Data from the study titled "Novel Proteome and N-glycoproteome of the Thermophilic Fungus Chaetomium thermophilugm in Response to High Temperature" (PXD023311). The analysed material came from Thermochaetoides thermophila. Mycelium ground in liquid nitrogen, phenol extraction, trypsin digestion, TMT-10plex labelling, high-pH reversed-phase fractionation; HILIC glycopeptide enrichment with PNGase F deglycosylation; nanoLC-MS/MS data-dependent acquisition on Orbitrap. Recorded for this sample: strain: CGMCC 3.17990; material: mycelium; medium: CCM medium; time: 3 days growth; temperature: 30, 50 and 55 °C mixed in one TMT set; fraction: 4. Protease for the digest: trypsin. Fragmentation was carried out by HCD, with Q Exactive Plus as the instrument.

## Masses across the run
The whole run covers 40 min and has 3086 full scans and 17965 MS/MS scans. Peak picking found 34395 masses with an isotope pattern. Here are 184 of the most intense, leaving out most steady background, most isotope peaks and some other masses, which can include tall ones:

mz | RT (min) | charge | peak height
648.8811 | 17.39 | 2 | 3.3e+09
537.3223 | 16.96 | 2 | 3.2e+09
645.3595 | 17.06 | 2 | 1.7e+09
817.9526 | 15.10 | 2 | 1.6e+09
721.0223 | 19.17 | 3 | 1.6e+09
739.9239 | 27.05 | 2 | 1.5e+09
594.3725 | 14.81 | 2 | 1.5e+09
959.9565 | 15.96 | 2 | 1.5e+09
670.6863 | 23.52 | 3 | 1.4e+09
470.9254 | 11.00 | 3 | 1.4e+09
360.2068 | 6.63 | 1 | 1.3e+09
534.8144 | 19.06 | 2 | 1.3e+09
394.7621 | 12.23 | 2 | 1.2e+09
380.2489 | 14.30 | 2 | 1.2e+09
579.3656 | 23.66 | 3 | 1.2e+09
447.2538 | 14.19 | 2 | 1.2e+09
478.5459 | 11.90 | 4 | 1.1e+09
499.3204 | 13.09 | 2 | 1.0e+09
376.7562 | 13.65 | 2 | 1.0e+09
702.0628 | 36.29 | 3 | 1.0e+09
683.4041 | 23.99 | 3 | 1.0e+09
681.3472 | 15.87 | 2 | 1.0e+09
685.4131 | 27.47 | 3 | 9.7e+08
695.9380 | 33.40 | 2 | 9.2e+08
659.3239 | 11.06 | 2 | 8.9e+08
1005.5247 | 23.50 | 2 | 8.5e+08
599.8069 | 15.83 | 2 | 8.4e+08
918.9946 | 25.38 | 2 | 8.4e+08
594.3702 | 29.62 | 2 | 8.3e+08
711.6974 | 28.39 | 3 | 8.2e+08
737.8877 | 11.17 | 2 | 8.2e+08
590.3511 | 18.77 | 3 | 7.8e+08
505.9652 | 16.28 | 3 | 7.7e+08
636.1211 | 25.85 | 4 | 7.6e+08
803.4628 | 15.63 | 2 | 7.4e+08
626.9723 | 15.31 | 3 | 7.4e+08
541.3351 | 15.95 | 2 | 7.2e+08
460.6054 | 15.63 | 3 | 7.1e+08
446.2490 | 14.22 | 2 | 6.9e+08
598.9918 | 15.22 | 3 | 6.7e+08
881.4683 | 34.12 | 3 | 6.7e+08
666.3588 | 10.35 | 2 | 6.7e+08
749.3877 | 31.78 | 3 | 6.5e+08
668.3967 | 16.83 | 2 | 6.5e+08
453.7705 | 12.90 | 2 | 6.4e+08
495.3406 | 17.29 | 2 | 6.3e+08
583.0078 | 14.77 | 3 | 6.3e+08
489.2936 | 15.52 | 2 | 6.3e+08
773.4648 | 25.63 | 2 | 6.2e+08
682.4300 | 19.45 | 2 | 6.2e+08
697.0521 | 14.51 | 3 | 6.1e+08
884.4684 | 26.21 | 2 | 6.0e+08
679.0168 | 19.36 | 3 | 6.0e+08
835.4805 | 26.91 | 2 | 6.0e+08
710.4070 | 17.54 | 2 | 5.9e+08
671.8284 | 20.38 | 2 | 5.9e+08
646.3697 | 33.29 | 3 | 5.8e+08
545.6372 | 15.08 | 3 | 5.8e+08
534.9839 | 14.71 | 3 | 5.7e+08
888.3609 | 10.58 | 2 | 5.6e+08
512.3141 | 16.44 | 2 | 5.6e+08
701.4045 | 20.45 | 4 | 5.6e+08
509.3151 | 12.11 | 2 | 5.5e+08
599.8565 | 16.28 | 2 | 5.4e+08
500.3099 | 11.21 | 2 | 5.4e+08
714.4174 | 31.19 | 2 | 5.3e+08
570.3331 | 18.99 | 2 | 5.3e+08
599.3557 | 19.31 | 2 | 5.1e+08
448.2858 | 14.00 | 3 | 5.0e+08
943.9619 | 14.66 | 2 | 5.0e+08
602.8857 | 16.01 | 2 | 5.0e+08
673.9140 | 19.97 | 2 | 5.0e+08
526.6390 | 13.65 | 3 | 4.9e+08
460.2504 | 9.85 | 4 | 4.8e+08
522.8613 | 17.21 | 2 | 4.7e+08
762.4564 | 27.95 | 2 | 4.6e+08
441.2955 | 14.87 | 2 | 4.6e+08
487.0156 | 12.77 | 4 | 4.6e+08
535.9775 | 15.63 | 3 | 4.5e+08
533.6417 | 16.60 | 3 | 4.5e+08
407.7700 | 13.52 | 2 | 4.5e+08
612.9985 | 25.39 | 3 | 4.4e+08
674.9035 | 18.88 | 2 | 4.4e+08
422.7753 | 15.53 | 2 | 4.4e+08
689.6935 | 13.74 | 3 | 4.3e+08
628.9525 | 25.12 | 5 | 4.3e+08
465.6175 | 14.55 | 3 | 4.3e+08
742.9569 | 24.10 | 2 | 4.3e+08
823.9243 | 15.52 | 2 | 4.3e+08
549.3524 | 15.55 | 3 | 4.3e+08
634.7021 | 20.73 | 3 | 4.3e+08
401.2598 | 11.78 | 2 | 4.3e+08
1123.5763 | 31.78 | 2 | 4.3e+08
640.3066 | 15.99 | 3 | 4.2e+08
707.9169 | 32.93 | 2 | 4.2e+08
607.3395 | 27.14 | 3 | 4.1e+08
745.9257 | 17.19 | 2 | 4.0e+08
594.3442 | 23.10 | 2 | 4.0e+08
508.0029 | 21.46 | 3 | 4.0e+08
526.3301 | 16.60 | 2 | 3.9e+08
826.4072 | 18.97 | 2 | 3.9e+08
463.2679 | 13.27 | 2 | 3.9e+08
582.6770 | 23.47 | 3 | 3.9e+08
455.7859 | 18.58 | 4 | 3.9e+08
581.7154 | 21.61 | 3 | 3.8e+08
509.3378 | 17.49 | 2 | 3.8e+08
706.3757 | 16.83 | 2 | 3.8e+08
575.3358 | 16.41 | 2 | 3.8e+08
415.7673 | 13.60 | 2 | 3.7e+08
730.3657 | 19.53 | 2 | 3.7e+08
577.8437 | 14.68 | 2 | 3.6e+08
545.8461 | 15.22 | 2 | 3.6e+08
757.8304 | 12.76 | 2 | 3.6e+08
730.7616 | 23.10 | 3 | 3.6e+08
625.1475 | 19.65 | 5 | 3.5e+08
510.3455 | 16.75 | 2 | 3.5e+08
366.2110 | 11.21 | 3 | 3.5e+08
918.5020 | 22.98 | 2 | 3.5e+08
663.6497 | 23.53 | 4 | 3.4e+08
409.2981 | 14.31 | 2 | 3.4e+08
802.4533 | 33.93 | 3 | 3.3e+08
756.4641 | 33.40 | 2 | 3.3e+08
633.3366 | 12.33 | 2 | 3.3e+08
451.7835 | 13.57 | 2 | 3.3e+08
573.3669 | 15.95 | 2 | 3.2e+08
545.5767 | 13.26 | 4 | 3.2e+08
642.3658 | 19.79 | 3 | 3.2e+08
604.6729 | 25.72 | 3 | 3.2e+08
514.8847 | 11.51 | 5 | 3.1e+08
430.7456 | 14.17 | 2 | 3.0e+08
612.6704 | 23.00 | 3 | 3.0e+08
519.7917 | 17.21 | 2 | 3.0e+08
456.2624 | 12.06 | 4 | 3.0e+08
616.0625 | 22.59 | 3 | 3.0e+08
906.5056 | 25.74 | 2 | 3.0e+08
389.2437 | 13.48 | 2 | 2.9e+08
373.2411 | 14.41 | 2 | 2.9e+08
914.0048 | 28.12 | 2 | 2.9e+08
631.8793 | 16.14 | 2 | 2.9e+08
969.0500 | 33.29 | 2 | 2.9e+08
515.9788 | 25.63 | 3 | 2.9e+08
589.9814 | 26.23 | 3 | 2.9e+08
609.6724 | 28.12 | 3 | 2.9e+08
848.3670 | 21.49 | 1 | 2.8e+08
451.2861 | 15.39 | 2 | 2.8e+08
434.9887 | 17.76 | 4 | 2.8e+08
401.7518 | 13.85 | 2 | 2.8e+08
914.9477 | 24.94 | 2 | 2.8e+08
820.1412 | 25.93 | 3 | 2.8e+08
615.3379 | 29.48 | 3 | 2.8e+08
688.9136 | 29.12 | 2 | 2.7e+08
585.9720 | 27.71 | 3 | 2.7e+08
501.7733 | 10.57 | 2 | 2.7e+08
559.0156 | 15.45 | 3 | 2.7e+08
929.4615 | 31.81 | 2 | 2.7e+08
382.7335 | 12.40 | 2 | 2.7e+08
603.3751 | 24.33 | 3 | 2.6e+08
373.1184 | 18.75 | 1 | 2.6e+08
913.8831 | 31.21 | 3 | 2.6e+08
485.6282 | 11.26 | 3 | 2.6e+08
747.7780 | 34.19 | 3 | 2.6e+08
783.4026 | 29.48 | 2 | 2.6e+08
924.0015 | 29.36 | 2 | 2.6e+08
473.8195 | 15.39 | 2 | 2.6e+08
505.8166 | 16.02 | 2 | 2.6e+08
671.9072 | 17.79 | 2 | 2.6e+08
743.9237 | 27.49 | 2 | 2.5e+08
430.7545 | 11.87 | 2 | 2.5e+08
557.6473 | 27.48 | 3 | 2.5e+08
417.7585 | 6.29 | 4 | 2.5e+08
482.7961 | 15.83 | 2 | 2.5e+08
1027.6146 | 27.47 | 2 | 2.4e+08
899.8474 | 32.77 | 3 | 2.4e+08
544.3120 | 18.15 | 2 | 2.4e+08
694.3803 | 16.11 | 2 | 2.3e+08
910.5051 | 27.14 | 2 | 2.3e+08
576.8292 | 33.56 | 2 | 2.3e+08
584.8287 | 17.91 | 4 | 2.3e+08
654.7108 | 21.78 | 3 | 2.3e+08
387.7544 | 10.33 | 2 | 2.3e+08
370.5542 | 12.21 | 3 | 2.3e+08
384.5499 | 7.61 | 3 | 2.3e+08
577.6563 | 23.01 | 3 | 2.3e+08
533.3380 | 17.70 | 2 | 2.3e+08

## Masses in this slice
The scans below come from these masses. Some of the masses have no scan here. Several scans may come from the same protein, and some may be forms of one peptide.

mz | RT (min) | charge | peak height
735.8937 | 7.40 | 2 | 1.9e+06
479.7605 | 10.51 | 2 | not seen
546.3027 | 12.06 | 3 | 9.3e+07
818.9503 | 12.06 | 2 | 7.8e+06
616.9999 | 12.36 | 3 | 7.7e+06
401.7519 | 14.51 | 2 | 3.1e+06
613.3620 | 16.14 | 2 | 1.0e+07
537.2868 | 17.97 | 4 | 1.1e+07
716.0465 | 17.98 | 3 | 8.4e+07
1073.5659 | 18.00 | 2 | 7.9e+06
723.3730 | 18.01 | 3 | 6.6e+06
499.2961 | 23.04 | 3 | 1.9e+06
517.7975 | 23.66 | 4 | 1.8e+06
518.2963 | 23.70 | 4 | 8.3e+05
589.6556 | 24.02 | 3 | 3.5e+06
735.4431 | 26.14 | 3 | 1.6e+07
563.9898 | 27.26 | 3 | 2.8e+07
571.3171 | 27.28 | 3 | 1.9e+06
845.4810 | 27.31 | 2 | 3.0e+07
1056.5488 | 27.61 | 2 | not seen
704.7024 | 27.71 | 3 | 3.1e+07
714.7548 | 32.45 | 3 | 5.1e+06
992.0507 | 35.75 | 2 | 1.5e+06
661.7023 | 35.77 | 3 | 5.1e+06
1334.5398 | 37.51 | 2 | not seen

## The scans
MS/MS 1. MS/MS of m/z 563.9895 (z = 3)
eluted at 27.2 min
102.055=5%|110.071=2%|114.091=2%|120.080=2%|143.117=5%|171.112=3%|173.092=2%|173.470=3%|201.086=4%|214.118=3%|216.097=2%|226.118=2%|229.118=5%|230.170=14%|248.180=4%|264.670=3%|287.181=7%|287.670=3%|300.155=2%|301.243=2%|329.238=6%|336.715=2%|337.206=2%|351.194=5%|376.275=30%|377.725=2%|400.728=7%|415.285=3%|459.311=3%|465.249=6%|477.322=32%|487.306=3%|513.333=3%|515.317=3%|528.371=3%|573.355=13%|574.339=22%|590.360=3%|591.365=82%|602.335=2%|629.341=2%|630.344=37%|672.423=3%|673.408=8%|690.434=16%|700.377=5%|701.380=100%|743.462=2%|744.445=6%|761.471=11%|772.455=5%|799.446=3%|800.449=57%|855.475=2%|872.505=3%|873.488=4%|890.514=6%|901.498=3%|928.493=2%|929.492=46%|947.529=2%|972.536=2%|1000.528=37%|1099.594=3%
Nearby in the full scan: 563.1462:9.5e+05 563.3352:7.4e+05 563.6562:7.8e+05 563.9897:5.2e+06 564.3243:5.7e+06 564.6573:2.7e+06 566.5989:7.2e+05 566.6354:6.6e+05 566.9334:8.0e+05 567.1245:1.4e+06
Best candidate: (+229.16)-VWDAVEAVNTK(+229.16)
Estimated confidence: very high, 99%
Runners-up: none
Fragment matches: 376.28 = y1, 477.32 = y2, 591.37 = y3, 690.43 = y4, 761.47 = y5, 890.51 = y6, 329.24 = b1, 515.32 = b2, 630.34 = b3, 701.38 = b4, 800.45 = b5, 929.49 = b6, 1000.53 = b7, 1099.59 = b8, 459.31 = y2-H2O, 573.36 = y3-H2O, 574.34 = y3-NH3, 287.18 = y3-H2O++, 287.67 = y3-NH3++, 672.42 = y4-H2O, 673.41 = y4-NH3, 336.72 = y4-H2O++, 337.21 = y4-NH3++, 743.46 = y5-H2O, 744.45 = y5-NH3, 872.51 = y6-H2O, 873.49 = y6-NH3, 301.24 = a1, 772.46 = a5, 901.50 = a6, 972.54 = a7, 143.12 = int. AV-CO, 171.11 = int. AV, 173.09 = int. EA-CO, 201.09 = int. EA, 214.12 = int. VN, 216.10 = int. NT, 229.12 = int. VE, 300.16 = int. AVE, 102.06 = imm E, 230.17 = intact tag

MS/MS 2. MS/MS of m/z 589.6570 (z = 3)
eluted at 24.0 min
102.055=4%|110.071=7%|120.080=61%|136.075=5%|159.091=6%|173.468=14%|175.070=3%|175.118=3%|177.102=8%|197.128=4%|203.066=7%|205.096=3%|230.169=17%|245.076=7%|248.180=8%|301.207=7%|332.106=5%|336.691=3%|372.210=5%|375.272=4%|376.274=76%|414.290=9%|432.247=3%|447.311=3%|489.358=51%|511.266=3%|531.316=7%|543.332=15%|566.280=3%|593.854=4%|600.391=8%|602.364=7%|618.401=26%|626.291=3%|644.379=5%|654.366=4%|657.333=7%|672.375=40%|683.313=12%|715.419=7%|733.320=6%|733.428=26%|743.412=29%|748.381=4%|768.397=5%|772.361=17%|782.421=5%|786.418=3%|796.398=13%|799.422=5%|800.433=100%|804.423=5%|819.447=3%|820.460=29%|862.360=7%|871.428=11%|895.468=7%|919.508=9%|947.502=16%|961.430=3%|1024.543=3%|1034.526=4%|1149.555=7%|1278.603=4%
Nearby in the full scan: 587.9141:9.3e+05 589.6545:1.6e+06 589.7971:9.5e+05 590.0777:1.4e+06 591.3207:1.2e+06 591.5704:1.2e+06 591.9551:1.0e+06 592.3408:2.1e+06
Best candidate: (+229.16)-AIEEAGFSDELK(+229.16)
Estimated confidence: very high, 99%
Runners-up: none
Fragment matches: 376.27 = y1, 489.36 = y2, 618.40 = y3, 733.43 = y4, 820.46 = y5, 1024.54 = y7, 301.21 = b1, 414.29 = b2, 543.33 = b3, 672.38 = b4, 743.41 = b5, 800.43 = b6, 947.50 = b7, 1034.53 = b8, 1149.56 = b9, 1278.60 = b10, 600.39 = y3-H2O, 715.42 = y4-H2O, 654.37 = b4-H2O, 782.42 = b6-H2O, 644.38 = a4, 919.51 = a7, 175.07 = int. SD-CO, 177.10 = int. GF-CO, 203.07 = int. SD, 205.10 = int. GF, 245.08 = int. DE, 332.11 = int. SDE, 102.06 = imm E, 120.08 = imm F, 230.17 = intact tag

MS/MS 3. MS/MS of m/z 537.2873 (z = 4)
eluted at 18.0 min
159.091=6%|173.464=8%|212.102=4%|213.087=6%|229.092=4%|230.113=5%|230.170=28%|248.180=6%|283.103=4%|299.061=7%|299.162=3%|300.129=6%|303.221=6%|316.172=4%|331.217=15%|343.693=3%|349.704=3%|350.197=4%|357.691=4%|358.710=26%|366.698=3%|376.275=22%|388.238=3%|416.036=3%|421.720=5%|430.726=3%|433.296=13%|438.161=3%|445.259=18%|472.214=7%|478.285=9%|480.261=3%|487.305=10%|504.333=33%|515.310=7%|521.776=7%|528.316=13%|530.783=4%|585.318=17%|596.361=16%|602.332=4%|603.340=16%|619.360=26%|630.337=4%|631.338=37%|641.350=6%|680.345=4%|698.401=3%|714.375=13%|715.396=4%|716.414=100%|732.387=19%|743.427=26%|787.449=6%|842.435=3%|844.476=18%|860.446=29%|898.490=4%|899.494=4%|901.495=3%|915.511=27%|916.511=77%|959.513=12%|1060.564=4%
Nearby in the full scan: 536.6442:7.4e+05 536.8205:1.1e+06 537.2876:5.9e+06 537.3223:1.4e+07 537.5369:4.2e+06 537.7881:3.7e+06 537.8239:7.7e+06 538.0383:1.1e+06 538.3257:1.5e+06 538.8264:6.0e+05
Best candidate: (+229.16)-SAGWTQVTANNAPDQK(+229.16)
Estimated confidence: very high, 99%
Runners-up: none
Fragment matches: 376.28 = y1, 504.33 = y2, 619.36 = y3, 716.41 = y4, 358.71 = y4++, 787.45 = y5, 901.50 = y6, 388.24 = b2, 445.26 = b3, 631.34 = b4, 732.39 = b5, 860.45 = b6, 959.51 = b7, 1060.56 = b8, 487.31 = y2-NH3, 602.33 = y3-NH3, 698.40 = y4-H2O, 349.70 = y4-H2O++, 350.20 = y4-NH3++, 714.38 = b5-H2O, 842.44 = b6-H2O, 603.34 = a4, 212.10 = int. TQ-H2O, 213.09 = int. PD, 229.09 = int. NN, 230.11 = int. TQ, 300.13 = int. ANN, 159.09 = imm W, 230.17 = intact tag

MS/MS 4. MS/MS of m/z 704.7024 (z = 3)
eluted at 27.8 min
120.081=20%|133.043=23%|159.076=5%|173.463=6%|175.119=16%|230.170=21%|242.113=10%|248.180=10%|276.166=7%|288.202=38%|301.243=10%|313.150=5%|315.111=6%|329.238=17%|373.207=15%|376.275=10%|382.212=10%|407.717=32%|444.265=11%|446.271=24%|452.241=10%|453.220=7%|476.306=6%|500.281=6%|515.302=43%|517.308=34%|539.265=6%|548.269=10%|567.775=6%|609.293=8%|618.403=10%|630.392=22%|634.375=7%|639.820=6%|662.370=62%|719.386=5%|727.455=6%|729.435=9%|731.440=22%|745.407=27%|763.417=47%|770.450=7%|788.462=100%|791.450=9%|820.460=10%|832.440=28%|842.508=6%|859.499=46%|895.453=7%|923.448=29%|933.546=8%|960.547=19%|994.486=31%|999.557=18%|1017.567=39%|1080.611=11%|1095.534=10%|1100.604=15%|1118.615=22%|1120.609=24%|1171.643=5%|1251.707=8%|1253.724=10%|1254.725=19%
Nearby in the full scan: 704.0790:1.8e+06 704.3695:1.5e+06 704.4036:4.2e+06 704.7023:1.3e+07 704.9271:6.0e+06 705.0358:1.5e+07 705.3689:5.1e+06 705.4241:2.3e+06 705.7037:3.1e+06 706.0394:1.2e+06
Best candidate: (+229.16)-VDAFTC(+57.02)ATGTAGTLAGITR
Estimated confidence: very high, 99%
Runners-up: none
Fragment matches: 175.12 = y1, 276.17 = y2, 446.27 = y4, 517.31 = y5, 630.39 = y6, 731.44 = y7, 788.46 = y8, 859.50 = y9, 960.55 = y10, 1017.57 = y11, 1118.62 = y12, 329.24 = b1, 444.27 = b2, 515.30 = b3, 662.37 = b4, 763.42 = b5, 923.45 = b6, 994.49 = b7, 1095.53 = b8, 500.28 = y5-NH3, 770.45 = y8-H2O, 999.56 = y11-H2O, 1100.60 = y12-H2O, 1171.64 = y13-H2O, 745.41 = b5-H2O, 301.24 = a1, 634.38 = a4, 895.45 = a6, 159.08 = int. TG, 120.08 = imm F, 133.04 = imm C(cam), 230.17 = intact tag
Another precursor seems to contribute: (+229.16)-VFISDLEK(+229.16) (2+, m/z 704.92): 376.28 = y1, 476.31 = b2, 618.40 = y3, 791.45 = b5, 820.46 = y5, 933.55 = y6, 1080.61 = y7

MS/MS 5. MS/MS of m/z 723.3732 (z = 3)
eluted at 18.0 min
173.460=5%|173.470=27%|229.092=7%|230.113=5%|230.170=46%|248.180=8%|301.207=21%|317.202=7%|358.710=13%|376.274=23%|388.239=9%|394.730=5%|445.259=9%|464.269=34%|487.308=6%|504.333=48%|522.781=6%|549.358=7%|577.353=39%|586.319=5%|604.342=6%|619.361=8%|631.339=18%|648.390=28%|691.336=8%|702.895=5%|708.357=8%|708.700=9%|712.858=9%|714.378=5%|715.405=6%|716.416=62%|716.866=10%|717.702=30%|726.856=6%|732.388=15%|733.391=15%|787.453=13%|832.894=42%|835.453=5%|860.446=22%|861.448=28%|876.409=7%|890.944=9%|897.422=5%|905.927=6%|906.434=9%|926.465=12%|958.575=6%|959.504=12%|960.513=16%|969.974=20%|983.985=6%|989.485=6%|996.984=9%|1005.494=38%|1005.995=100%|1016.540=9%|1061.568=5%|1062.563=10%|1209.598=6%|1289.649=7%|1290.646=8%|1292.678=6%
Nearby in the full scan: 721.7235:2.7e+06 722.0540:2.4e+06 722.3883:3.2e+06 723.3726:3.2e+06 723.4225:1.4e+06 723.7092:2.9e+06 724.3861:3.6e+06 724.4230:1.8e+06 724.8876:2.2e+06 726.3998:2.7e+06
Best candidate: no confident match

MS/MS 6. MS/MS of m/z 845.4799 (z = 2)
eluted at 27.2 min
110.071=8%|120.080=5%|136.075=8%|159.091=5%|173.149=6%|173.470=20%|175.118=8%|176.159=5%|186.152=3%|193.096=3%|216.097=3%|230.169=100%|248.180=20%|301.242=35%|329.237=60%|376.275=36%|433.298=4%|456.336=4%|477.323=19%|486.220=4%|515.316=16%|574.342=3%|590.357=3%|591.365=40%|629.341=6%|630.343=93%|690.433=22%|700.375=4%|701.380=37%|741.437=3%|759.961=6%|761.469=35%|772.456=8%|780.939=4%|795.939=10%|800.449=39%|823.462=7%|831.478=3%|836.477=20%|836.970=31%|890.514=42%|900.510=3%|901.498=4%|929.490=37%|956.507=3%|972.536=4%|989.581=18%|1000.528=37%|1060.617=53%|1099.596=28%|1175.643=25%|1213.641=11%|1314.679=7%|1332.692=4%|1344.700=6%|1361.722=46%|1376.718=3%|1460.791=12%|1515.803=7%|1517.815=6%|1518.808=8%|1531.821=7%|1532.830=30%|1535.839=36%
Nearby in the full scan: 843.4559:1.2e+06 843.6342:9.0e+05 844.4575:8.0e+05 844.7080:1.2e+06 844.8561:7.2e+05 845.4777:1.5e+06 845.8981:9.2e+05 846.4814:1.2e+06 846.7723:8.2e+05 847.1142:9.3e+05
Same neutral mass as scan 1, at another charge and at about the same time. Shared peaks include that scan's b7, b8, y1, y2, y3, y4, y5 and y6.
Best candidate: (+229.16)-VWDAVEAVNTK(+229.16)
Estimated confidence: very high, 99%
Runners-up: none
Fragment matches: 376.28 = y1, 477.32 = y2, 591.37 = y3, 690.43 = y4, 761.47 = y5, 890.51 = y6, 989.58 = y7, 1060.62 = y8, 1175.64 = y9, 1361.72 = y10, 329.24 = b1, 515.32 = b2, 630.34 = b3, 701.38 = b4, 800.45 = b5, 929.49 = b6, 1000.53 = b7, 1099.60 = b8, 1213.64 = b9, 1314.68 = b10, 574.34 = y3-NH3, 1344.70 = y10-NH3, 301.24 = a1, 772.46 = a5, 901.50 = a6, 972.54 = a7, 836.48 = parent-H2O++, 836.97 = parent-NH3++, 216.10 = int. NT, 159.09 = imm W, 230.17 = intact tag

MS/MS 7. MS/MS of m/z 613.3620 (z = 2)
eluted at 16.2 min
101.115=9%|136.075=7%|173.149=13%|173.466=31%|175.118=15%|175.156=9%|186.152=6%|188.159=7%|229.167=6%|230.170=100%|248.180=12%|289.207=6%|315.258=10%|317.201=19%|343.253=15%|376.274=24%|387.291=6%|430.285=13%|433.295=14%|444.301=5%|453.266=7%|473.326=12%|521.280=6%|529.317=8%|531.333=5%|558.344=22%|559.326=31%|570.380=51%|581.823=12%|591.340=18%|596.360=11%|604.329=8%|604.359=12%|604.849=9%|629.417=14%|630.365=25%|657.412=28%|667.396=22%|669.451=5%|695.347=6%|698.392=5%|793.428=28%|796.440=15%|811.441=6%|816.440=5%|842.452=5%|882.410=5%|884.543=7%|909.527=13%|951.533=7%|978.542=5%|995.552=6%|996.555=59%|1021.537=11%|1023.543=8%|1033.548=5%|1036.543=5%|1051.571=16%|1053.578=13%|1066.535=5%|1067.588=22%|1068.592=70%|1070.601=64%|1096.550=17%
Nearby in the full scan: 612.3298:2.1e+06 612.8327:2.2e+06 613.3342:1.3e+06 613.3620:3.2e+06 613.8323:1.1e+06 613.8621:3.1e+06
Best candidate: (+229.16)-LSEAGYK(+229.16)
Estimated confidence: moderate, 75%
Runners-up: (+229.16)-LSEAYGK(+229.16) - very low, 10%
Fragment matches, assuming the first: 376.27 = y1, 596.36 = y3, 667.40 = y4, 796.44 = y5, 343.25 = b1, 430.29 = b2, 559.33 = b3, 630.37 = b4, 315.26 = a1, 531.33 = a3, 604.36 = parent-H2O++, 604.85 = parent-NH3++, 136.08 = imm Y, 230.17 = intact tag
Another precursor seems to contribute: (+229.16)-LTNVPPK(+229.16) (2+, m/z 613.90): 444.30 = b2, 473.33 = y2, 558.34 = b3, 570.38 = y3, 657.41 = b4, 669.45 = y4, 884.54 = y6

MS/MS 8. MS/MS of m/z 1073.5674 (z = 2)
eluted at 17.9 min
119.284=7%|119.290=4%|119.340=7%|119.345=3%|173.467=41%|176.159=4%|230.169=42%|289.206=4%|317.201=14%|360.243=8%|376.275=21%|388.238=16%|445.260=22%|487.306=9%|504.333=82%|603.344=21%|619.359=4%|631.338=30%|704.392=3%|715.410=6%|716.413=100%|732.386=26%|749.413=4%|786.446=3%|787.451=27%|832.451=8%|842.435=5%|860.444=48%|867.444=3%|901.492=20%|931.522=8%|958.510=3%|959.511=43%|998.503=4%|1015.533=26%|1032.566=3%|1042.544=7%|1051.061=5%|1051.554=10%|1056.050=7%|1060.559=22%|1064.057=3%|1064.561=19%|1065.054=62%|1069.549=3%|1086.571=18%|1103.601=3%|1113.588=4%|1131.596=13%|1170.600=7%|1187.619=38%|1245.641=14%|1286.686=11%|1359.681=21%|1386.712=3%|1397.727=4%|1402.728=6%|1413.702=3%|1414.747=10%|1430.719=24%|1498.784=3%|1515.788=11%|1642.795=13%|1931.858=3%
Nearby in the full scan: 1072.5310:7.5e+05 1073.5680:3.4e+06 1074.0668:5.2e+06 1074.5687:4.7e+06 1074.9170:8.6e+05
The same neutral mass as scan 3, in a different charge state and at about the same time. Recurring here: scan 3's b7, b8, y1, y2, y3, y4, y5 and y6.
Best candidate: (+229.16)-SAGWTQVTANNAPDQK(+229.16)
Estimated confidence: very high, 99%
Runners-up: none
Fragment matches: 376.28 = y1, 504.33 = y2, 619.36 = y3, 716.41 = y4, 787.45 = y5, 901.49 = y6, 1015.53 = y7, 1086.57 = y8, 1187.62 = y9, 1286.69 = y10, 1414.75 = y11, 1515.79 = y12, 317.20 = b1, 388.24 = b2, 445.26 = b3, 631.34 = b4, 732.39 = b5, 860.44 = b6, 959.51 = b7, 1060.56 = b8, 1131.60 = b9, 1245.64 = b10, 1359.68 = b11, 1430.72 = b12, 1642.80 = b14, 487.31 = y2-NH3, 998.50 = y7-NH3, 1069.55 = y8-NH3, 1170.60 = y9-NH3, 1397.73 = y11-NH3, 842.44 = b6-H2O, 1042.54 = b8-H2O, 1113.59 = b9-H2O, 1413.70 = b12-NH3, 289.21 = a1, 360.24 = a2, 603.34 = a4, 704.39 = a5, 832.45 = a6, 931.52 = a7, 1032.57 = a8, 1103.60 = a9, 1402.73 = a12, 1064.56 = parent-H2O++, 1065.05 = parent-NH3++, 230.17 = intact tag

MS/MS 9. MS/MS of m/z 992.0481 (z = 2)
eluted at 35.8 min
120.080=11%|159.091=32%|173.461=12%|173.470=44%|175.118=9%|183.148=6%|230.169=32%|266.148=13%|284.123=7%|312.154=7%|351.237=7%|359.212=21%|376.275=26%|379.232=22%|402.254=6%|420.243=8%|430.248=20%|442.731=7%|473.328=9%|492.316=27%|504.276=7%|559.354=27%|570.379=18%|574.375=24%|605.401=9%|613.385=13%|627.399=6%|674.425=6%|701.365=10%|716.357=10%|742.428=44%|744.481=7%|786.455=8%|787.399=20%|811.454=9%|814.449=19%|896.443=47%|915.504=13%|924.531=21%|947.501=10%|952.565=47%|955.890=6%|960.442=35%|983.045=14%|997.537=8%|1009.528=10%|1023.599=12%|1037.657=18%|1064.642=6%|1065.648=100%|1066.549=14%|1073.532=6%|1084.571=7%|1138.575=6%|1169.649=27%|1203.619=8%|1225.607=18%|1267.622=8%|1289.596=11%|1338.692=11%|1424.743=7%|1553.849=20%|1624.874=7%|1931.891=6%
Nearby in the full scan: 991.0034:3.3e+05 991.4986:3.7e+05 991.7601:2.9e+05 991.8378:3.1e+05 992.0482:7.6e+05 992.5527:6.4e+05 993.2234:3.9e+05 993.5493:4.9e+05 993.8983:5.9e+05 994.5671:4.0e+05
Best candidate: (+229.16)-EAPSSLPGELVDALLSR
Estimated confidence: high, 90%
Runners-up: none
Fragment matches: 175.12 = y1, 559.35 = y5, 1169.65 = y11, 1553.85 = y15, 1624.87 = y16, 359.21 = b1, 430.25 = b2, 701.37 = b5, 814.45 = b6, 1424.74 = b12, 402.25 = a2, 786.46 = a6, 983.05 = parent-H2O++, 230.17 = intact tag

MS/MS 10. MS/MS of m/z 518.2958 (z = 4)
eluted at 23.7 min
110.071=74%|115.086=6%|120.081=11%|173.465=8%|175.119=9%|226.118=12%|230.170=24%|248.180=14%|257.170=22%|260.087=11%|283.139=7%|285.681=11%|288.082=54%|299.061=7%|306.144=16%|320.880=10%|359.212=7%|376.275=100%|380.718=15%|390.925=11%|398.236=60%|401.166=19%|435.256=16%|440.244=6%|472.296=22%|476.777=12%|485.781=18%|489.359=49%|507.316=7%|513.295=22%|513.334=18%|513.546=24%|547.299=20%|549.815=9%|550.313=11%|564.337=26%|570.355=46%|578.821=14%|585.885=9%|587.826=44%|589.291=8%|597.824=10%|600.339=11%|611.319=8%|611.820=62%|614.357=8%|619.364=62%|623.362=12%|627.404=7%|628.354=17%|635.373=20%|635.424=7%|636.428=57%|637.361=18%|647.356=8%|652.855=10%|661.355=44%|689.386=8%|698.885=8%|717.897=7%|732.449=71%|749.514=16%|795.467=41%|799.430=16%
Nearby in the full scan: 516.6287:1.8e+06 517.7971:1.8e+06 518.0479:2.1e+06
Best candidate: (+229.16)-ELFLHTFGVPQGHK(+229.16) isolated at M+2
Estimated confidence: high, 90%
Runners-up: none
Fragment matches: 376.28 = y1, 513.33 = y2, 257.17 = y2++, 570.36 = y3, 285.68 = y3++, 795.47 = y5, 398.24 = y5++, 549.82 = y8++, 600.34 = y9++, 359.21 = b1, 472.30 = b2, 619.36 = b3, 732.45 = b4, 435.26 = b5++, 485.78 = b6++, 587.83 = b8++, 637.36 = b9++, 476.78 = b6-H2O++, 550.31 = b7-H2O++, 578.82 = b8-H2O++, 628.35 = b9-H2O++, 513.30 = parent-H2O++++, 513.55 = parent-NH3++++, 226.12 = int. PQ, 283.14 = int. PQG, 306.14 = int. TFG, 110.07 = imm H, 120.08 = imm F, 230.17 = intact tag

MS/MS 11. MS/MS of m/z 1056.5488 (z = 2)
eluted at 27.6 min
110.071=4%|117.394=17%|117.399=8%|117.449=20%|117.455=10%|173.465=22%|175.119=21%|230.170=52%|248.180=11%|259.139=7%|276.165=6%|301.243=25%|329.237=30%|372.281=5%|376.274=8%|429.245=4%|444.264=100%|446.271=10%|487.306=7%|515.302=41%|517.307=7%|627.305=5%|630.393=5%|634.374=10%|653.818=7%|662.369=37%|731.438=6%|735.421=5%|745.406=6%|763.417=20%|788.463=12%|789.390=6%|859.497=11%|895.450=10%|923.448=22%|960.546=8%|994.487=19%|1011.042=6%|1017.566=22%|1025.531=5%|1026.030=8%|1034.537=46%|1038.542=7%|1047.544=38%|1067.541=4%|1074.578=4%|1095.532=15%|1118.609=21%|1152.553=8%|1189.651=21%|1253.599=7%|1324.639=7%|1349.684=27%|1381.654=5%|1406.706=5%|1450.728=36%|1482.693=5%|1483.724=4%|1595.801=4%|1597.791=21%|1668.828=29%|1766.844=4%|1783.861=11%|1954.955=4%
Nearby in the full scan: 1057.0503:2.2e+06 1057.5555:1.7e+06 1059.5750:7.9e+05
Same neutral mass as scan 4, at another charge and at about the same time. Recurring here: scan 4's y5, y6, y7, y8, y9, y10, y11 and y12.
Best candidate: (+229.16)-VDAFTC(+57.02)ATGTAGTLAGITR
Estimated confidence: very high, 99%
Runners-up: none
Fragment matches: 175.12 = y1, 276.17 = y2, 446.27 = y4, 517.31 = y5, 630.39 = y6, 731.44 = y7, 788.46 = y8, 859.50 = y9, 960.55 = y10, 1017.57 = y11, 1118.61 = y12, 1189.65 = y13, 1349.68 = y14, 1450.73 = y15, 1597.79 = y16, 1668.83 = y17, 1783.86 = y18, 329.24 = b1, 444.26 = b2, 515.30 = b3, 662.37 = b4, 763.42 = b5, 923.45 = b6, 994.49 = b7, 1095.53 = b8, 1152.55 = b9, 1253.60 = b10, 1324.64 = b11, 1381.65 = b12, 1482.69 = b13, 1595.80 = b14, 259.14 = y2-NH3, 429.25 = y4-NH3, 1766.84 = y18-NH3, 745.41 = b5-H2O, 301.24 = a1, 487.31 = a3, 634.37 = a4, 735.42 = a5, 895.45 = a6, 1067.54 = a8, 1047.54 = parent-H2O++, 230.17 = intact tag

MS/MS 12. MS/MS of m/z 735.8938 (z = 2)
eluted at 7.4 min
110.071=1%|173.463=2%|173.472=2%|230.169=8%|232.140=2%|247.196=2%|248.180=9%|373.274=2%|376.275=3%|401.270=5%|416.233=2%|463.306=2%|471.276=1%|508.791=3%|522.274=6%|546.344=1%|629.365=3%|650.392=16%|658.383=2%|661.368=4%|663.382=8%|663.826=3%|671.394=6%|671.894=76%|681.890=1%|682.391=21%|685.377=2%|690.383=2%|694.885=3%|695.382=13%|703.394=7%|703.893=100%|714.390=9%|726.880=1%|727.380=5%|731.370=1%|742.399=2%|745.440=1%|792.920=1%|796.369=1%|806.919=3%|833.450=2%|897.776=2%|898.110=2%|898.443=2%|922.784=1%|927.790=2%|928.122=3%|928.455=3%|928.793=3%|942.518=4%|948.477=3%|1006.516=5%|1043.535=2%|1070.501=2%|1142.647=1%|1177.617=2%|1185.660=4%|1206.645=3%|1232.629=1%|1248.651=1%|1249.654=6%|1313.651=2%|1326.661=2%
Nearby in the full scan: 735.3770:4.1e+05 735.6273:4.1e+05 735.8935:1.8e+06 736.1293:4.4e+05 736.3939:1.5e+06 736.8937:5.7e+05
Best candidate: unidentified

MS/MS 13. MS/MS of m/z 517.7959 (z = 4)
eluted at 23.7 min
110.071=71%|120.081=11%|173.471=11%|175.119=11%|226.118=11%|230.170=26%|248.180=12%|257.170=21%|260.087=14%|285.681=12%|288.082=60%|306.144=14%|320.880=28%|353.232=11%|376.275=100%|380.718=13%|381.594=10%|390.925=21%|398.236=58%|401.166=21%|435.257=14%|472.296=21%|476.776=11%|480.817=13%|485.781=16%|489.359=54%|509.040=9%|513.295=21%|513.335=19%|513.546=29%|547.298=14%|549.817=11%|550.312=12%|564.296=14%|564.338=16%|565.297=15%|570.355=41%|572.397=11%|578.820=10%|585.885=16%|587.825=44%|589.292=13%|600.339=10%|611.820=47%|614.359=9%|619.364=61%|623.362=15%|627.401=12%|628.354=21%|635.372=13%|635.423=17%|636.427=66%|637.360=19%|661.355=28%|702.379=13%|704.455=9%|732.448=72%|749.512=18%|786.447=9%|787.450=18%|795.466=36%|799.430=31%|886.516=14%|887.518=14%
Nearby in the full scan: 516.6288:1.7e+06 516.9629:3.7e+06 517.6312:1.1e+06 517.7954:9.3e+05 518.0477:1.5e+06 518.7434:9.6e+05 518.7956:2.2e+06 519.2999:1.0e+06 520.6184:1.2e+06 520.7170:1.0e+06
Best candidate: (+229.16)-ELFLHTFGVPQGHK(+229.16)
Estimated confidence: very high, 99%
Runners-up: none
Fragment matches: 376.28 = y1, 513.34 = y2, 257.17 = y2++, 570.36 = y3, 285.68 = y3++, 795.47 = y5, 398.24 = y5++, 549.82 = y8++, 600.34 = y9++, 472.30 = b2, 619.36 = b3, 732.45 = b4, 435.26 = b5++, 485.78 = b6++, 587.83 = b8++, 637.36 = b9++, 476.78 = b6-H2O++, 550.31 = b7-H2O++, 578.82 = b8-H2O++, 628.35 = b9-H2O++, 704.46 = a4, 513.30 = parent-H2O++++, 513.55 = parent-NH3++++, 226.12 = int. PQ, 306.14 = int. TFG, 110.07 = imm H, 120.08 = imm F, 230.17 = intact tag

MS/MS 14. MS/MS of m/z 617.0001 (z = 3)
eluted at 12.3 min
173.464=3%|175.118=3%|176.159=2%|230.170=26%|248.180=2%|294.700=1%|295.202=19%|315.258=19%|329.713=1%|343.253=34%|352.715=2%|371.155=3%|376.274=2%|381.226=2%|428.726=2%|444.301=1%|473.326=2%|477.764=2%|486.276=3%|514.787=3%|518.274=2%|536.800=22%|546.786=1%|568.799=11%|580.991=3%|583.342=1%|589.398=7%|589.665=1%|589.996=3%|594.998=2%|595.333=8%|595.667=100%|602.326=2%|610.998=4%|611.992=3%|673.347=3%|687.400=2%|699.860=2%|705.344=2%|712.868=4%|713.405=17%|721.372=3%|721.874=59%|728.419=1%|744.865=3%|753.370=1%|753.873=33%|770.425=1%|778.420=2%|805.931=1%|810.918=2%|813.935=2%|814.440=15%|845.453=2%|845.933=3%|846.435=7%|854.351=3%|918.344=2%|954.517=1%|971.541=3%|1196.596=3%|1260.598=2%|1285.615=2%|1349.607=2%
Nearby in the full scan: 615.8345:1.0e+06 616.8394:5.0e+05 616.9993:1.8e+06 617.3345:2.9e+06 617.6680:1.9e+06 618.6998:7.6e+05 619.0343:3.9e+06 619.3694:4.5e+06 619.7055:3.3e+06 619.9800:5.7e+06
Best candidate: (+229.16)-IPGTDTPSM(+15.99)DGK(+229.16)R
Estimated confidence: very high, 99%
Runners-up: none
Fragment matches: 175.12 = y1, 589.40 = y3, 295.20 = y3++, 352.72 = y4++, 518.27 = y7++, 568.80 = y8++, 705.34 = y11++, 753.87 = y12++, 343.25 = b1, 713.41 = b5, 1260.60 = b10, 687.40 = y4-NH3, 971.54 = y7-CH4SO, 486.28 = y7-CH4SO++, 536.80 = y8-CH4SO++, 673.35 = y11-CH4SO++, 721.87 = y12-CH4SO++, 744.87 = y12-H2O++, 1196.60 = b10-CH4SO, 315.26 = a1, 595.67 = parent-CH4SO+++, 611.00 = parent-H2O+++, 371.16 = int. PGTD, 230.17 = intact tag

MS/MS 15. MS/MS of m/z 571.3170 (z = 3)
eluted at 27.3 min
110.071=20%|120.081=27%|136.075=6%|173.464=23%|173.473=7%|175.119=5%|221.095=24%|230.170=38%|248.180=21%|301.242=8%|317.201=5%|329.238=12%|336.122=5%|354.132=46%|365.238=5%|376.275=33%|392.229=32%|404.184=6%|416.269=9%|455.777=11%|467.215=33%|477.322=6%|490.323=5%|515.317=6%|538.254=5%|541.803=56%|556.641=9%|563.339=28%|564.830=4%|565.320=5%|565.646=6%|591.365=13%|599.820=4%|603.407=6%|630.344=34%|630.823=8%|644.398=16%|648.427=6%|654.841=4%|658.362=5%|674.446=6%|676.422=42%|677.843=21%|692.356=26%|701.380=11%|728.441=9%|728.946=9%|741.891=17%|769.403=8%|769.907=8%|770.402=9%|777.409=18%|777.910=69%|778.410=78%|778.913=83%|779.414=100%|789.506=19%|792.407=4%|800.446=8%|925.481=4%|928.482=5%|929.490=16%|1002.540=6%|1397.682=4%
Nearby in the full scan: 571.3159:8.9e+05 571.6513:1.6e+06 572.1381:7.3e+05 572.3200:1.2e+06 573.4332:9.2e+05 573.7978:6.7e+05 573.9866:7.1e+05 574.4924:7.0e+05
Best candidate: no reliable match

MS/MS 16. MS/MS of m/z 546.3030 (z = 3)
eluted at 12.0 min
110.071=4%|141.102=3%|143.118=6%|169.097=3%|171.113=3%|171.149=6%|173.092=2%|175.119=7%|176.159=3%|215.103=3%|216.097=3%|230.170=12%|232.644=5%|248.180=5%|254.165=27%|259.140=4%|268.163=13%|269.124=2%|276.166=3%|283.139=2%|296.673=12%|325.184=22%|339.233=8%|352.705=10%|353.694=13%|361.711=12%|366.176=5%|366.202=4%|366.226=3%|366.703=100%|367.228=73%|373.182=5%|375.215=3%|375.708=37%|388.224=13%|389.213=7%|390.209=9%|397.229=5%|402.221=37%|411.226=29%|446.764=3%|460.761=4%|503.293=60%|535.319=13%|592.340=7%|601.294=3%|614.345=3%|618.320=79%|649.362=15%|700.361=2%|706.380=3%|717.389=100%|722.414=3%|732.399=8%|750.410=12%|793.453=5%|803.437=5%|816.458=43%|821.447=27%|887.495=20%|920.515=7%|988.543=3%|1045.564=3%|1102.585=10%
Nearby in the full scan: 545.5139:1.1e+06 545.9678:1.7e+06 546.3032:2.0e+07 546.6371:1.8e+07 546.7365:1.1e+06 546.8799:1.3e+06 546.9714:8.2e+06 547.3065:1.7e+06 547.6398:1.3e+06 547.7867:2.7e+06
Best candidate: (+229.16)-HPAGGTAVVDLNTR
Estimated confidence: very high, 99%
Runners-up: none
Fragment matches: 175.12 = y1, 276.17 = y2, 390.21 = y3, 503.29 = y4, 618.32 = y5, 717.39 = y6, 816.46 = y7, 887.50 = y8, 988.54 = y9, 1045.56 = y10, 1102.59 = y11, 367.23 = b1, 232.64 = b2++, 535.32 = b3, 268.16 = b3++, 592.34 = b4, 296.67 = b4++, 649.36 = b5, 325.18 = b5++, 750.41 = b6, 375.71 = b6++, 821.45 = b7, 411.23 = b7++, 920.52 = b8, 460.76 = b8++, 259.14 = y2-NH3, 373.18 = y3-NH3, 601.29 = y5-NH3, 700.36 = y6-NH3, 732.40 = b6-H2O, 366.70 = b6-H2O++, 803.44 = b7-H2O, 402.22 = b7-H2O++, 339.23 = a1, 722.41 = a6, 793.45 = a7, 141.10 = int. PA-CO, 143.12 = int. AV-CO, 169.10 = int. PA, 171.11 = int. AV, 173.09 = int. TA, 215.10 = int. VD, 216.10 = int. NT, 283.14 = int. PAGG, 110.07 = imm H, 230.17 = intact tag

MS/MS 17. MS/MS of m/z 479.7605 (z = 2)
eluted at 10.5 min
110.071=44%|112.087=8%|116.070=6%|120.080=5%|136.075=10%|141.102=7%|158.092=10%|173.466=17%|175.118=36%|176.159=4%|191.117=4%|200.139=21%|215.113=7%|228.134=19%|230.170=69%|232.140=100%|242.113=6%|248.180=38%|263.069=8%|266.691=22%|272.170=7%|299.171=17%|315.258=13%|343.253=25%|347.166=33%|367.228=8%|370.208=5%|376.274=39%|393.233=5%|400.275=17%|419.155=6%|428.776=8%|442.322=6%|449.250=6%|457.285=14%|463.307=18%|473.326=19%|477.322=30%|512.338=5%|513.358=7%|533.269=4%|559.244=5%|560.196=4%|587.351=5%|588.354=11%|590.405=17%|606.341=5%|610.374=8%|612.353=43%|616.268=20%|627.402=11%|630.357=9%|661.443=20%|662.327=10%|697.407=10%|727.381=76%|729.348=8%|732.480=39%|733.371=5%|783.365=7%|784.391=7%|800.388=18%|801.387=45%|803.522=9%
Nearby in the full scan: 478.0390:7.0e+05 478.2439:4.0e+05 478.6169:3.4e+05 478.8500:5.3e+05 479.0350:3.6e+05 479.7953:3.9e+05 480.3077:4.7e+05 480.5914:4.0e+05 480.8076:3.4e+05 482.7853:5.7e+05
Best candidate: (+229.16)-LGPDDGR
Estimated confidence: high, 90%
Runners-up: none
Fragment matches: 175.12 = y1, 232.14 = y2, 347.17 = y3, 559.24 = y5, 616.27 = y6, 343.25 = b1, 400.28 = b2, 612.35 = b4, 727.38 = b5, 158.09 = y1-NH3, 215.11 = y2-NH3, 315.26 = a1, 112.09 = imm R-NH3, 230.17 = intact tag

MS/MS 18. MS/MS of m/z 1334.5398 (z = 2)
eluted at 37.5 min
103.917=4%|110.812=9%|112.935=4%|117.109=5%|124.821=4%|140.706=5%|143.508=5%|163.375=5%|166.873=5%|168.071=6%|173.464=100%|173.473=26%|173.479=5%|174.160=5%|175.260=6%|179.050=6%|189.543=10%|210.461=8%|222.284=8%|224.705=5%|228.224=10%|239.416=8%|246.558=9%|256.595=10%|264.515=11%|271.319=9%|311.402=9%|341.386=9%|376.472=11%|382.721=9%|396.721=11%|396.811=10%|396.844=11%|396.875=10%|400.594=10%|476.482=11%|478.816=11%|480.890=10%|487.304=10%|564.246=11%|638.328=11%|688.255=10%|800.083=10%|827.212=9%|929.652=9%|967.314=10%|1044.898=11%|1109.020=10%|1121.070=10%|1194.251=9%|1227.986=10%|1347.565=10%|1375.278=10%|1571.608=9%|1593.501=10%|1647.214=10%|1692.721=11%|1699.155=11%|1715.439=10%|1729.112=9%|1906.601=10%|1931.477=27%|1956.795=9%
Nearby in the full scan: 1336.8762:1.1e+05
Best candidate: no peptide assigned

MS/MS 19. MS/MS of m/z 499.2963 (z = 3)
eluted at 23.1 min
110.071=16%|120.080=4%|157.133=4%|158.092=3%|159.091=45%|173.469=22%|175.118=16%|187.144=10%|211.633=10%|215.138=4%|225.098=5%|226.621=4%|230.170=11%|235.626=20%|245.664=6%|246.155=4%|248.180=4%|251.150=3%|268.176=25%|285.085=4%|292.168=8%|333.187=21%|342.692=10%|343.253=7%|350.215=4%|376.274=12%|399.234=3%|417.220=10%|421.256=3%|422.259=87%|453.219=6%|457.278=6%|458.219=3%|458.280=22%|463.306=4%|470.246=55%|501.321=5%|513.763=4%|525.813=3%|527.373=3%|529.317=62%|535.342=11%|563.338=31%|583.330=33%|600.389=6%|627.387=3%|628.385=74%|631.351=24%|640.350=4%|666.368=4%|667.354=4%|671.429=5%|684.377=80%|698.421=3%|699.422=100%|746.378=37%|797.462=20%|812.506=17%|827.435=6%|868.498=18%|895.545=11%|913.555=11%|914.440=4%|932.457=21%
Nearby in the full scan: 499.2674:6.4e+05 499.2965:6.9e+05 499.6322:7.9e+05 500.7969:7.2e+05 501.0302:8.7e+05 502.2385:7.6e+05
Best candidate: (+229.16)-LDAVAITLHSAR
Estimated confidence: very high, 99%
Runners-up: none
Fragment matches: 175.12 = y1, 246.16 = y2, 333.19 = y3, 470.25 = y4, 235.63 = y4++, 583.33 = y5, 292.17 = y5++, 684.38 = y6, 342.69 = y6++, 797.46 = y7, 399.23 = y7++, 868.50 = y8, 343.25 = b1, 458.28 = b2, 529.32 = b3, 628.39 = b4, 699.42 = b5, 812.51 = b6, 913.56 = b7, 158.09 = y1-NH3, 453.22 = y4-NH3, 226.62 = y4-H2O++, 666.37 = y6-H2O, 667.35 = y6-NH3, 895.55 = b7-H2O, 501.32 = a3, 600.39 = a4, 671.43 = a5, 187.14 = int. IT-CO, 215.14 = int. IT, 225.10 = int. HS, 251.15 = int. LH, 110.07 = imm H, 230.17 = intact tag

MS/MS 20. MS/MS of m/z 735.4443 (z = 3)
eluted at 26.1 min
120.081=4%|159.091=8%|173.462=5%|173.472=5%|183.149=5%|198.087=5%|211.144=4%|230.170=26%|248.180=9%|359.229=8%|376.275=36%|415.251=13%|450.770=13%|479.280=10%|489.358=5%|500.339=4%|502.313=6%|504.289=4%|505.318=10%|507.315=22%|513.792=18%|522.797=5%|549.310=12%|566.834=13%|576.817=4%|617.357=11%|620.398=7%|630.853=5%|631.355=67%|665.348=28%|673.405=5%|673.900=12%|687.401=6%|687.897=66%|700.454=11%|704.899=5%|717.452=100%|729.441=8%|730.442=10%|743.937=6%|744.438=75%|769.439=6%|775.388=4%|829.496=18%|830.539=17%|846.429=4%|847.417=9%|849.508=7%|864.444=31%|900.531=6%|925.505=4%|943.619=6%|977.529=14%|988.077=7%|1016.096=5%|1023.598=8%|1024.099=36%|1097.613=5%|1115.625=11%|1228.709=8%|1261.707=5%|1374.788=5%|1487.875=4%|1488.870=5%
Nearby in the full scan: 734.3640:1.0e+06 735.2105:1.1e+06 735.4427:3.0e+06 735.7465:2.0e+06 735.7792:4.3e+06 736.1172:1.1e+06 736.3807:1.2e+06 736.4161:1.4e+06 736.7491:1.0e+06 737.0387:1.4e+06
Best candidate: (+229.16)-SSIK(+229.16)EEEILPIMK(+229.16)
Estimated confidence: very high, 99%
Runners-up: none
Fragment matches: 376.28 = y1, 507.32 = y2, 620.40 = y3, 717.45 = y4, 359.23 = y4++, 830.54 = y5, 943.62 = y6, 502.31 = b5++, 566.83 = b6++, 1261.71 = b7, 631.36 = b7++, 1374.79 = b8, 687.90 = b8++, 1487.88 = b9, 744.44 = b9++, 849.51 = b11++, 1115.63 = b6-NH3, 729.44 = parent-H2O+++, 183.15 = int. LP-CO, 211.14 = int. LP, 230.17 = intact tag, 1488.87 = b9 iso1

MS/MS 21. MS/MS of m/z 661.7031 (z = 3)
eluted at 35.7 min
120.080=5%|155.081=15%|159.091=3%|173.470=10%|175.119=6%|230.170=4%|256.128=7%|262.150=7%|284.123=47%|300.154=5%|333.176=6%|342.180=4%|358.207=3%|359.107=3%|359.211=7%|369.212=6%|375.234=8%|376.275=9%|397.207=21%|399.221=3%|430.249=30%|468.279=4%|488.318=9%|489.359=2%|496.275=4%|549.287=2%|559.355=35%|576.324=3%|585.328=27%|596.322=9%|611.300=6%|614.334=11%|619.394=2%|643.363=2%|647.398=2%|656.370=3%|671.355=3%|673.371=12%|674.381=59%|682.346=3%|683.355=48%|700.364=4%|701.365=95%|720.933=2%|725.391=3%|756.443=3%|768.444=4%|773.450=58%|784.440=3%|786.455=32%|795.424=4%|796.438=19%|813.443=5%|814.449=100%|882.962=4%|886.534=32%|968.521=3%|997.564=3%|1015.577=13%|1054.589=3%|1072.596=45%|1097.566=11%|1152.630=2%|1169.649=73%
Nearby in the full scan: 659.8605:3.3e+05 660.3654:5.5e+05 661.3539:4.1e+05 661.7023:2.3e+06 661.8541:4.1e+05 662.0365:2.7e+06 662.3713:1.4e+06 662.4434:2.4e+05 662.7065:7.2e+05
Same neutral mass as scan 9, at another charge and at about the same time. Shared peaks include that scan's b1, b2, b5, b6, y1, y5 and y11.
Best candidate: (+229.16)-EAPSSLPGELVDALLSR
Estimated confidence: very high, 99%
Runners-up: none
Fragment matches: 175.12 = y1, 262.15 = y2, 375.23 = y3, 488.32 = y4, 559.36 = y5, 674.38 = y6, 773.45 = y7, 886.53 = y8, 1015.58 = y9, 1072.60 = y10, 1169.65 = y11, 585.33 = y11++, 359.21 = b1, 430.25 = b2, 614.33 = b4, 701.37 = b5, 814.45 = b6, 968.52 = b8, 1097.57 = b9, 358.21 = y3-NH3, 656.37 = y6-H2O, 997.56 = y9-H2O, 1054.59 = y10-H2O, 1152.63 = y11-NH3, 576.32 = y11-H2O++, 596.32 = b4-H2O, 683.36 = b5-H2O, 796.44 = b6-H2O, 673.37 = a5, 786.46 = a6, 155.08 = int. PG, 256.13 = int. APS, 284.12 = int. PGE, 300.15 = int. GEL, 397.21 = int. LPGE, 399.22 = int. GELV, 496.28 = int. PGELV, 611.30 = int. PGELVD, 230.17 = intact tag

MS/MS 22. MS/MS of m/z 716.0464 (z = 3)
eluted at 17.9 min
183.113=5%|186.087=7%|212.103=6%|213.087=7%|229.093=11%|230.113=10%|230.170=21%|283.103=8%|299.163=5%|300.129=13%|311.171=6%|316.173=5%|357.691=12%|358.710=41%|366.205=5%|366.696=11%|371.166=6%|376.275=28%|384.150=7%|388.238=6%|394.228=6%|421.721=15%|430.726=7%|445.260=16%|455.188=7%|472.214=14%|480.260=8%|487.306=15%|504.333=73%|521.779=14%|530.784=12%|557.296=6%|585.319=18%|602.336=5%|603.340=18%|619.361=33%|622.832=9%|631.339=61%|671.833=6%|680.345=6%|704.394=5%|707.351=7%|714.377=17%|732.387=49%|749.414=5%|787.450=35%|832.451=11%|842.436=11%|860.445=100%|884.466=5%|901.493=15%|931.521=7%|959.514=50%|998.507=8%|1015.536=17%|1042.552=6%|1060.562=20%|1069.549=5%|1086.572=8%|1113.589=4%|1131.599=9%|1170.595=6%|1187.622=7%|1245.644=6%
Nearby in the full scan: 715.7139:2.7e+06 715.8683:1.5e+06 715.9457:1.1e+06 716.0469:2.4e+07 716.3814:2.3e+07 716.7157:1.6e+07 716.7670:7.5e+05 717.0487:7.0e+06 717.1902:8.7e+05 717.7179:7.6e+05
Same neutral mass as scan 3, in a different charge state and at about the same time. Recurring here: scan 3's b7, b8, y1, y2, y3, y4++, y5 and y6.
Best candidate: (+229.16)-SAGWTQVTANNAPDQK(+229.16)
Estimated confidence: very high, 99%
Runners-up: none
Fragment matches: 376.28 = y1, 504.33 = y2, 619.36 = y3, 358.71 = y4++, 787.45 = y5, 394.23 = y5++, 901.49 = y6, 1015.54 = y7, 1086.57 = y8, 1187.62 = y9, 388.24 = b2, 445.26 = b3, 631.34 = b4, 732.39 = b5, 860.45 = b6, 959.51 = b7, 1060.56 = b8, 1131.60 = b9, 1245.64 = b10, 487.31 = y2-NH3, 602.34 = y3-NH3, 884.47 = y6-NH3, 998.51 = y7-NH3, 1069.55 = y8-NH3, 1170.60 = y9-NH3, 714.38 = b5-H2O, 842.44 = b6-H2O, 1042.55 = b8-H2O, 1113.59 = b9-H2O, 603.34 = a4, 704.39 = a5, 832.45 = a6, 931.52 = a7, 186.09 = int. AN, 212.10 = int. TQ-H2O, 213.09 = int. PD, 229.09 = int. NN, 230.11 = int. TQ, 300.13 = int. ANN, 371.17 = int. ANNA, 230.17 = intact tag

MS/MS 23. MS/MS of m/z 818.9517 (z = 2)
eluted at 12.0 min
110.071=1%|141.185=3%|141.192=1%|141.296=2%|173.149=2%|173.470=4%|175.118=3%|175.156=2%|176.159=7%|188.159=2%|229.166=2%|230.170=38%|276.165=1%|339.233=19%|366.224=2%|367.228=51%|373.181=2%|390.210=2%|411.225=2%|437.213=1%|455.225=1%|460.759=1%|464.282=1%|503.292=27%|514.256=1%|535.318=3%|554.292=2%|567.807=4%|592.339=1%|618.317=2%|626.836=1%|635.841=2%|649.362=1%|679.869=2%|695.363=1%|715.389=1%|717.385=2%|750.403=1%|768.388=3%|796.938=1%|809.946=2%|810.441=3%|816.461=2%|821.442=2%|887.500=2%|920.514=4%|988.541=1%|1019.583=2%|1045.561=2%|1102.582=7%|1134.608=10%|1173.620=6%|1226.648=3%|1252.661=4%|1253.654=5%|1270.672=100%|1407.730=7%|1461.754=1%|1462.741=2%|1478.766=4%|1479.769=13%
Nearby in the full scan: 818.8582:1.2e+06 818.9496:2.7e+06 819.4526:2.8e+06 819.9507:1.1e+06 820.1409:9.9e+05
The same neutral mass as scan 16, at another charge and at about the same time. Recurring here: scan 16's y4, y5, y6, y7, y8, y9, y10 and y11.
Best candidate: (+229.16)-HPAGGTAVVDLNTR
Estimated confidence: very high, 99%
Runners-up: none
Fragment matches: 175.12 = y1, 276.17 = y2, 390.21 = y3, 503.29 = y4, 618.32 = y5, 717.39 = y6, 816.46 = y7, 887.50 = y8, 988.54 = y9, 1045.56 = y10, 1102.58 = y11, 1173.62 = y12, 1270.67 = y13, 635.84 = y13++, 367.23 = b1, 464.28 = b2, 535.32 = b3, 592.34 = b4, 649.36 = b5, 750.40 = b6, 821.44 = b7, 411.23 = b7++, 920.51 = b8, 460.76 = b8++, 1019.58 = b9, 1134.61 = b10, 567.81 = b10++, 373.18 = y3-NH3, 1252.66 = y13-H2O, 1253.65 = y13-NH3, 626.84 = y13-H2O++, 339.23 = a1, 809.95 = parent-H2O++, 810.44 = parent-NH3++, 455.23 = int. PAGGTA, 110.07 = imm H, 230.17 = intact tag

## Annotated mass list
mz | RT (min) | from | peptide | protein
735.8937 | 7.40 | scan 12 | not assigned | -
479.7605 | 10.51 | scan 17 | (+229.16)-LGPDDGR | Cellobiose dehydrogenase-like protein (G0S434)
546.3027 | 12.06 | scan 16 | (+229.16)-HPAGGTAVVDLNTR | Cellobiose dehydrogenase-like protein (G0S434)
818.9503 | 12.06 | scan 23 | (+229.16)-HPAGGTAVVDLNTR | Cellobiose dehydrogenase-like protein (G0S434)
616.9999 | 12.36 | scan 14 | (+229.16)-IPGTDTPSM(+15.99)DGK(+229.16)R | Cellobiose dehydrogenase-like protein (G0S434)
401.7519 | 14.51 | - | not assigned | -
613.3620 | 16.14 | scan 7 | (+229.16)-LSEAGYK(+229.16) (uncertain) | a variant or close relative of Cellobiose dehydrogenase-like protein (G0S434), if the peptide is right
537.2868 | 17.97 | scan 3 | (+229.16)-SAGWTQVTANNAPDQK(+229.16) | Cellobiose dehydrogenase-like protein (G0S434)
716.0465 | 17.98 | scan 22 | (+229.16)-SAGWTQVTANNAPDQK(+229.16) | Cellobiose dehydrogenase-like protein (G0S434)
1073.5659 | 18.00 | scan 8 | (+229.16)-SAGWTQVTANNAPDQK(+229.16) | Cellobiose dehydrogenase-like protein (G0S434)
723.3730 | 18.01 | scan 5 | not assigned | -
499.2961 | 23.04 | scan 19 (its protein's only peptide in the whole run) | (+229.16)-LDAVAITLHSAR | Inositol hexakisphosphate and diphosphoinositol-pentakisphosphate kinase (G0S899) (rests on one peptide)
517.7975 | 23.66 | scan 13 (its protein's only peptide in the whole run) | (+229.16)-ELFLHTFGVPQGHK(+229.16) | Brix domain-containing protein (G0RXZ3) (rests on one peptide)
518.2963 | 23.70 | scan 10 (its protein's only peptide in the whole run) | (+229.16)-ELFLHTFGVPQGHK(+229.16) isolated at M+2 | Brix domain-containing protein (G0RXZ3) (rests on one peptide)
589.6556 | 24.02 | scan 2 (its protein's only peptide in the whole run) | (+229.16)-AIEEAGFSDELK(+229.16) | DnaJ homologue subfamily C member 28 conserved domain-containing protein (G0RYZ4) (rests on one peptide)
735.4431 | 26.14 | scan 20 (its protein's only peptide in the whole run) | (+229.16)-SSIK(+229.16)EEEILPIMK(+229.16) | Sulfite reductase [NADPH] subunit beta (G0S4A2) (rests on one peptide)
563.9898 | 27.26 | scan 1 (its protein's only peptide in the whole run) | (+229.16)-VWDAVEAVNTK(+229.16) | Putative actin cortical patch component protein (G0S9J1) (rests on one peptide)
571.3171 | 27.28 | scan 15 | not assigned | -
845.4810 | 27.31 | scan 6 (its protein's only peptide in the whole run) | (+229.16)-VWDAVEAVNTK(+229.16) | Putative actin cortical patch component protein (G0S9J1) (rests on one peptide)
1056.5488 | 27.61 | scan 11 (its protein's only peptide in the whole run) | (+229.16)-VDAFTC(+57.02)ATGTAGTLAGITR | Cysteine synthase 1 (G0SHG2) (rests on one peptide)
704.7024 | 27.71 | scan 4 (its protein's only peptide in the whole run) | (+229.16)-VDAFTC(+57.02)ATGTAGTLAGITR | Cysteine synthase 1 (G0SHG2) (rests on one peptide)
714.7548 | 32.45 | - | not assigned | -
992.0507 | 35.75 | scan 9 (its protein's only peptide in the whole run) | (+229.16)-EAPSSLPGELVDALLSR | E3 ubiquitin-protein ligase listerin (G0S7W4) (rests on one peptide)
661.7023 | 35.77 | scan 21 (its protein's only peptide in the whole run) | (+229.16)-EAPSSLPGELVDALLSR | E3 ubiquitin-protein ligase listerin (G0S7W4) (rests on one peptide)
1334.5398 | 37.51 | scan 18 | not assigned | -

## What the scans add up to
- Scans 3, 8, 14, 16, 17, 22 and 23: 4 peptides of Cellobiose dehydrogenase-like protein (CTHT_0022390, G0S434, Chaetomium thermophilum). These scans cover residues 380-392, 407-422 and 731-751 of its 832 residues. Scan 7 may belong here too.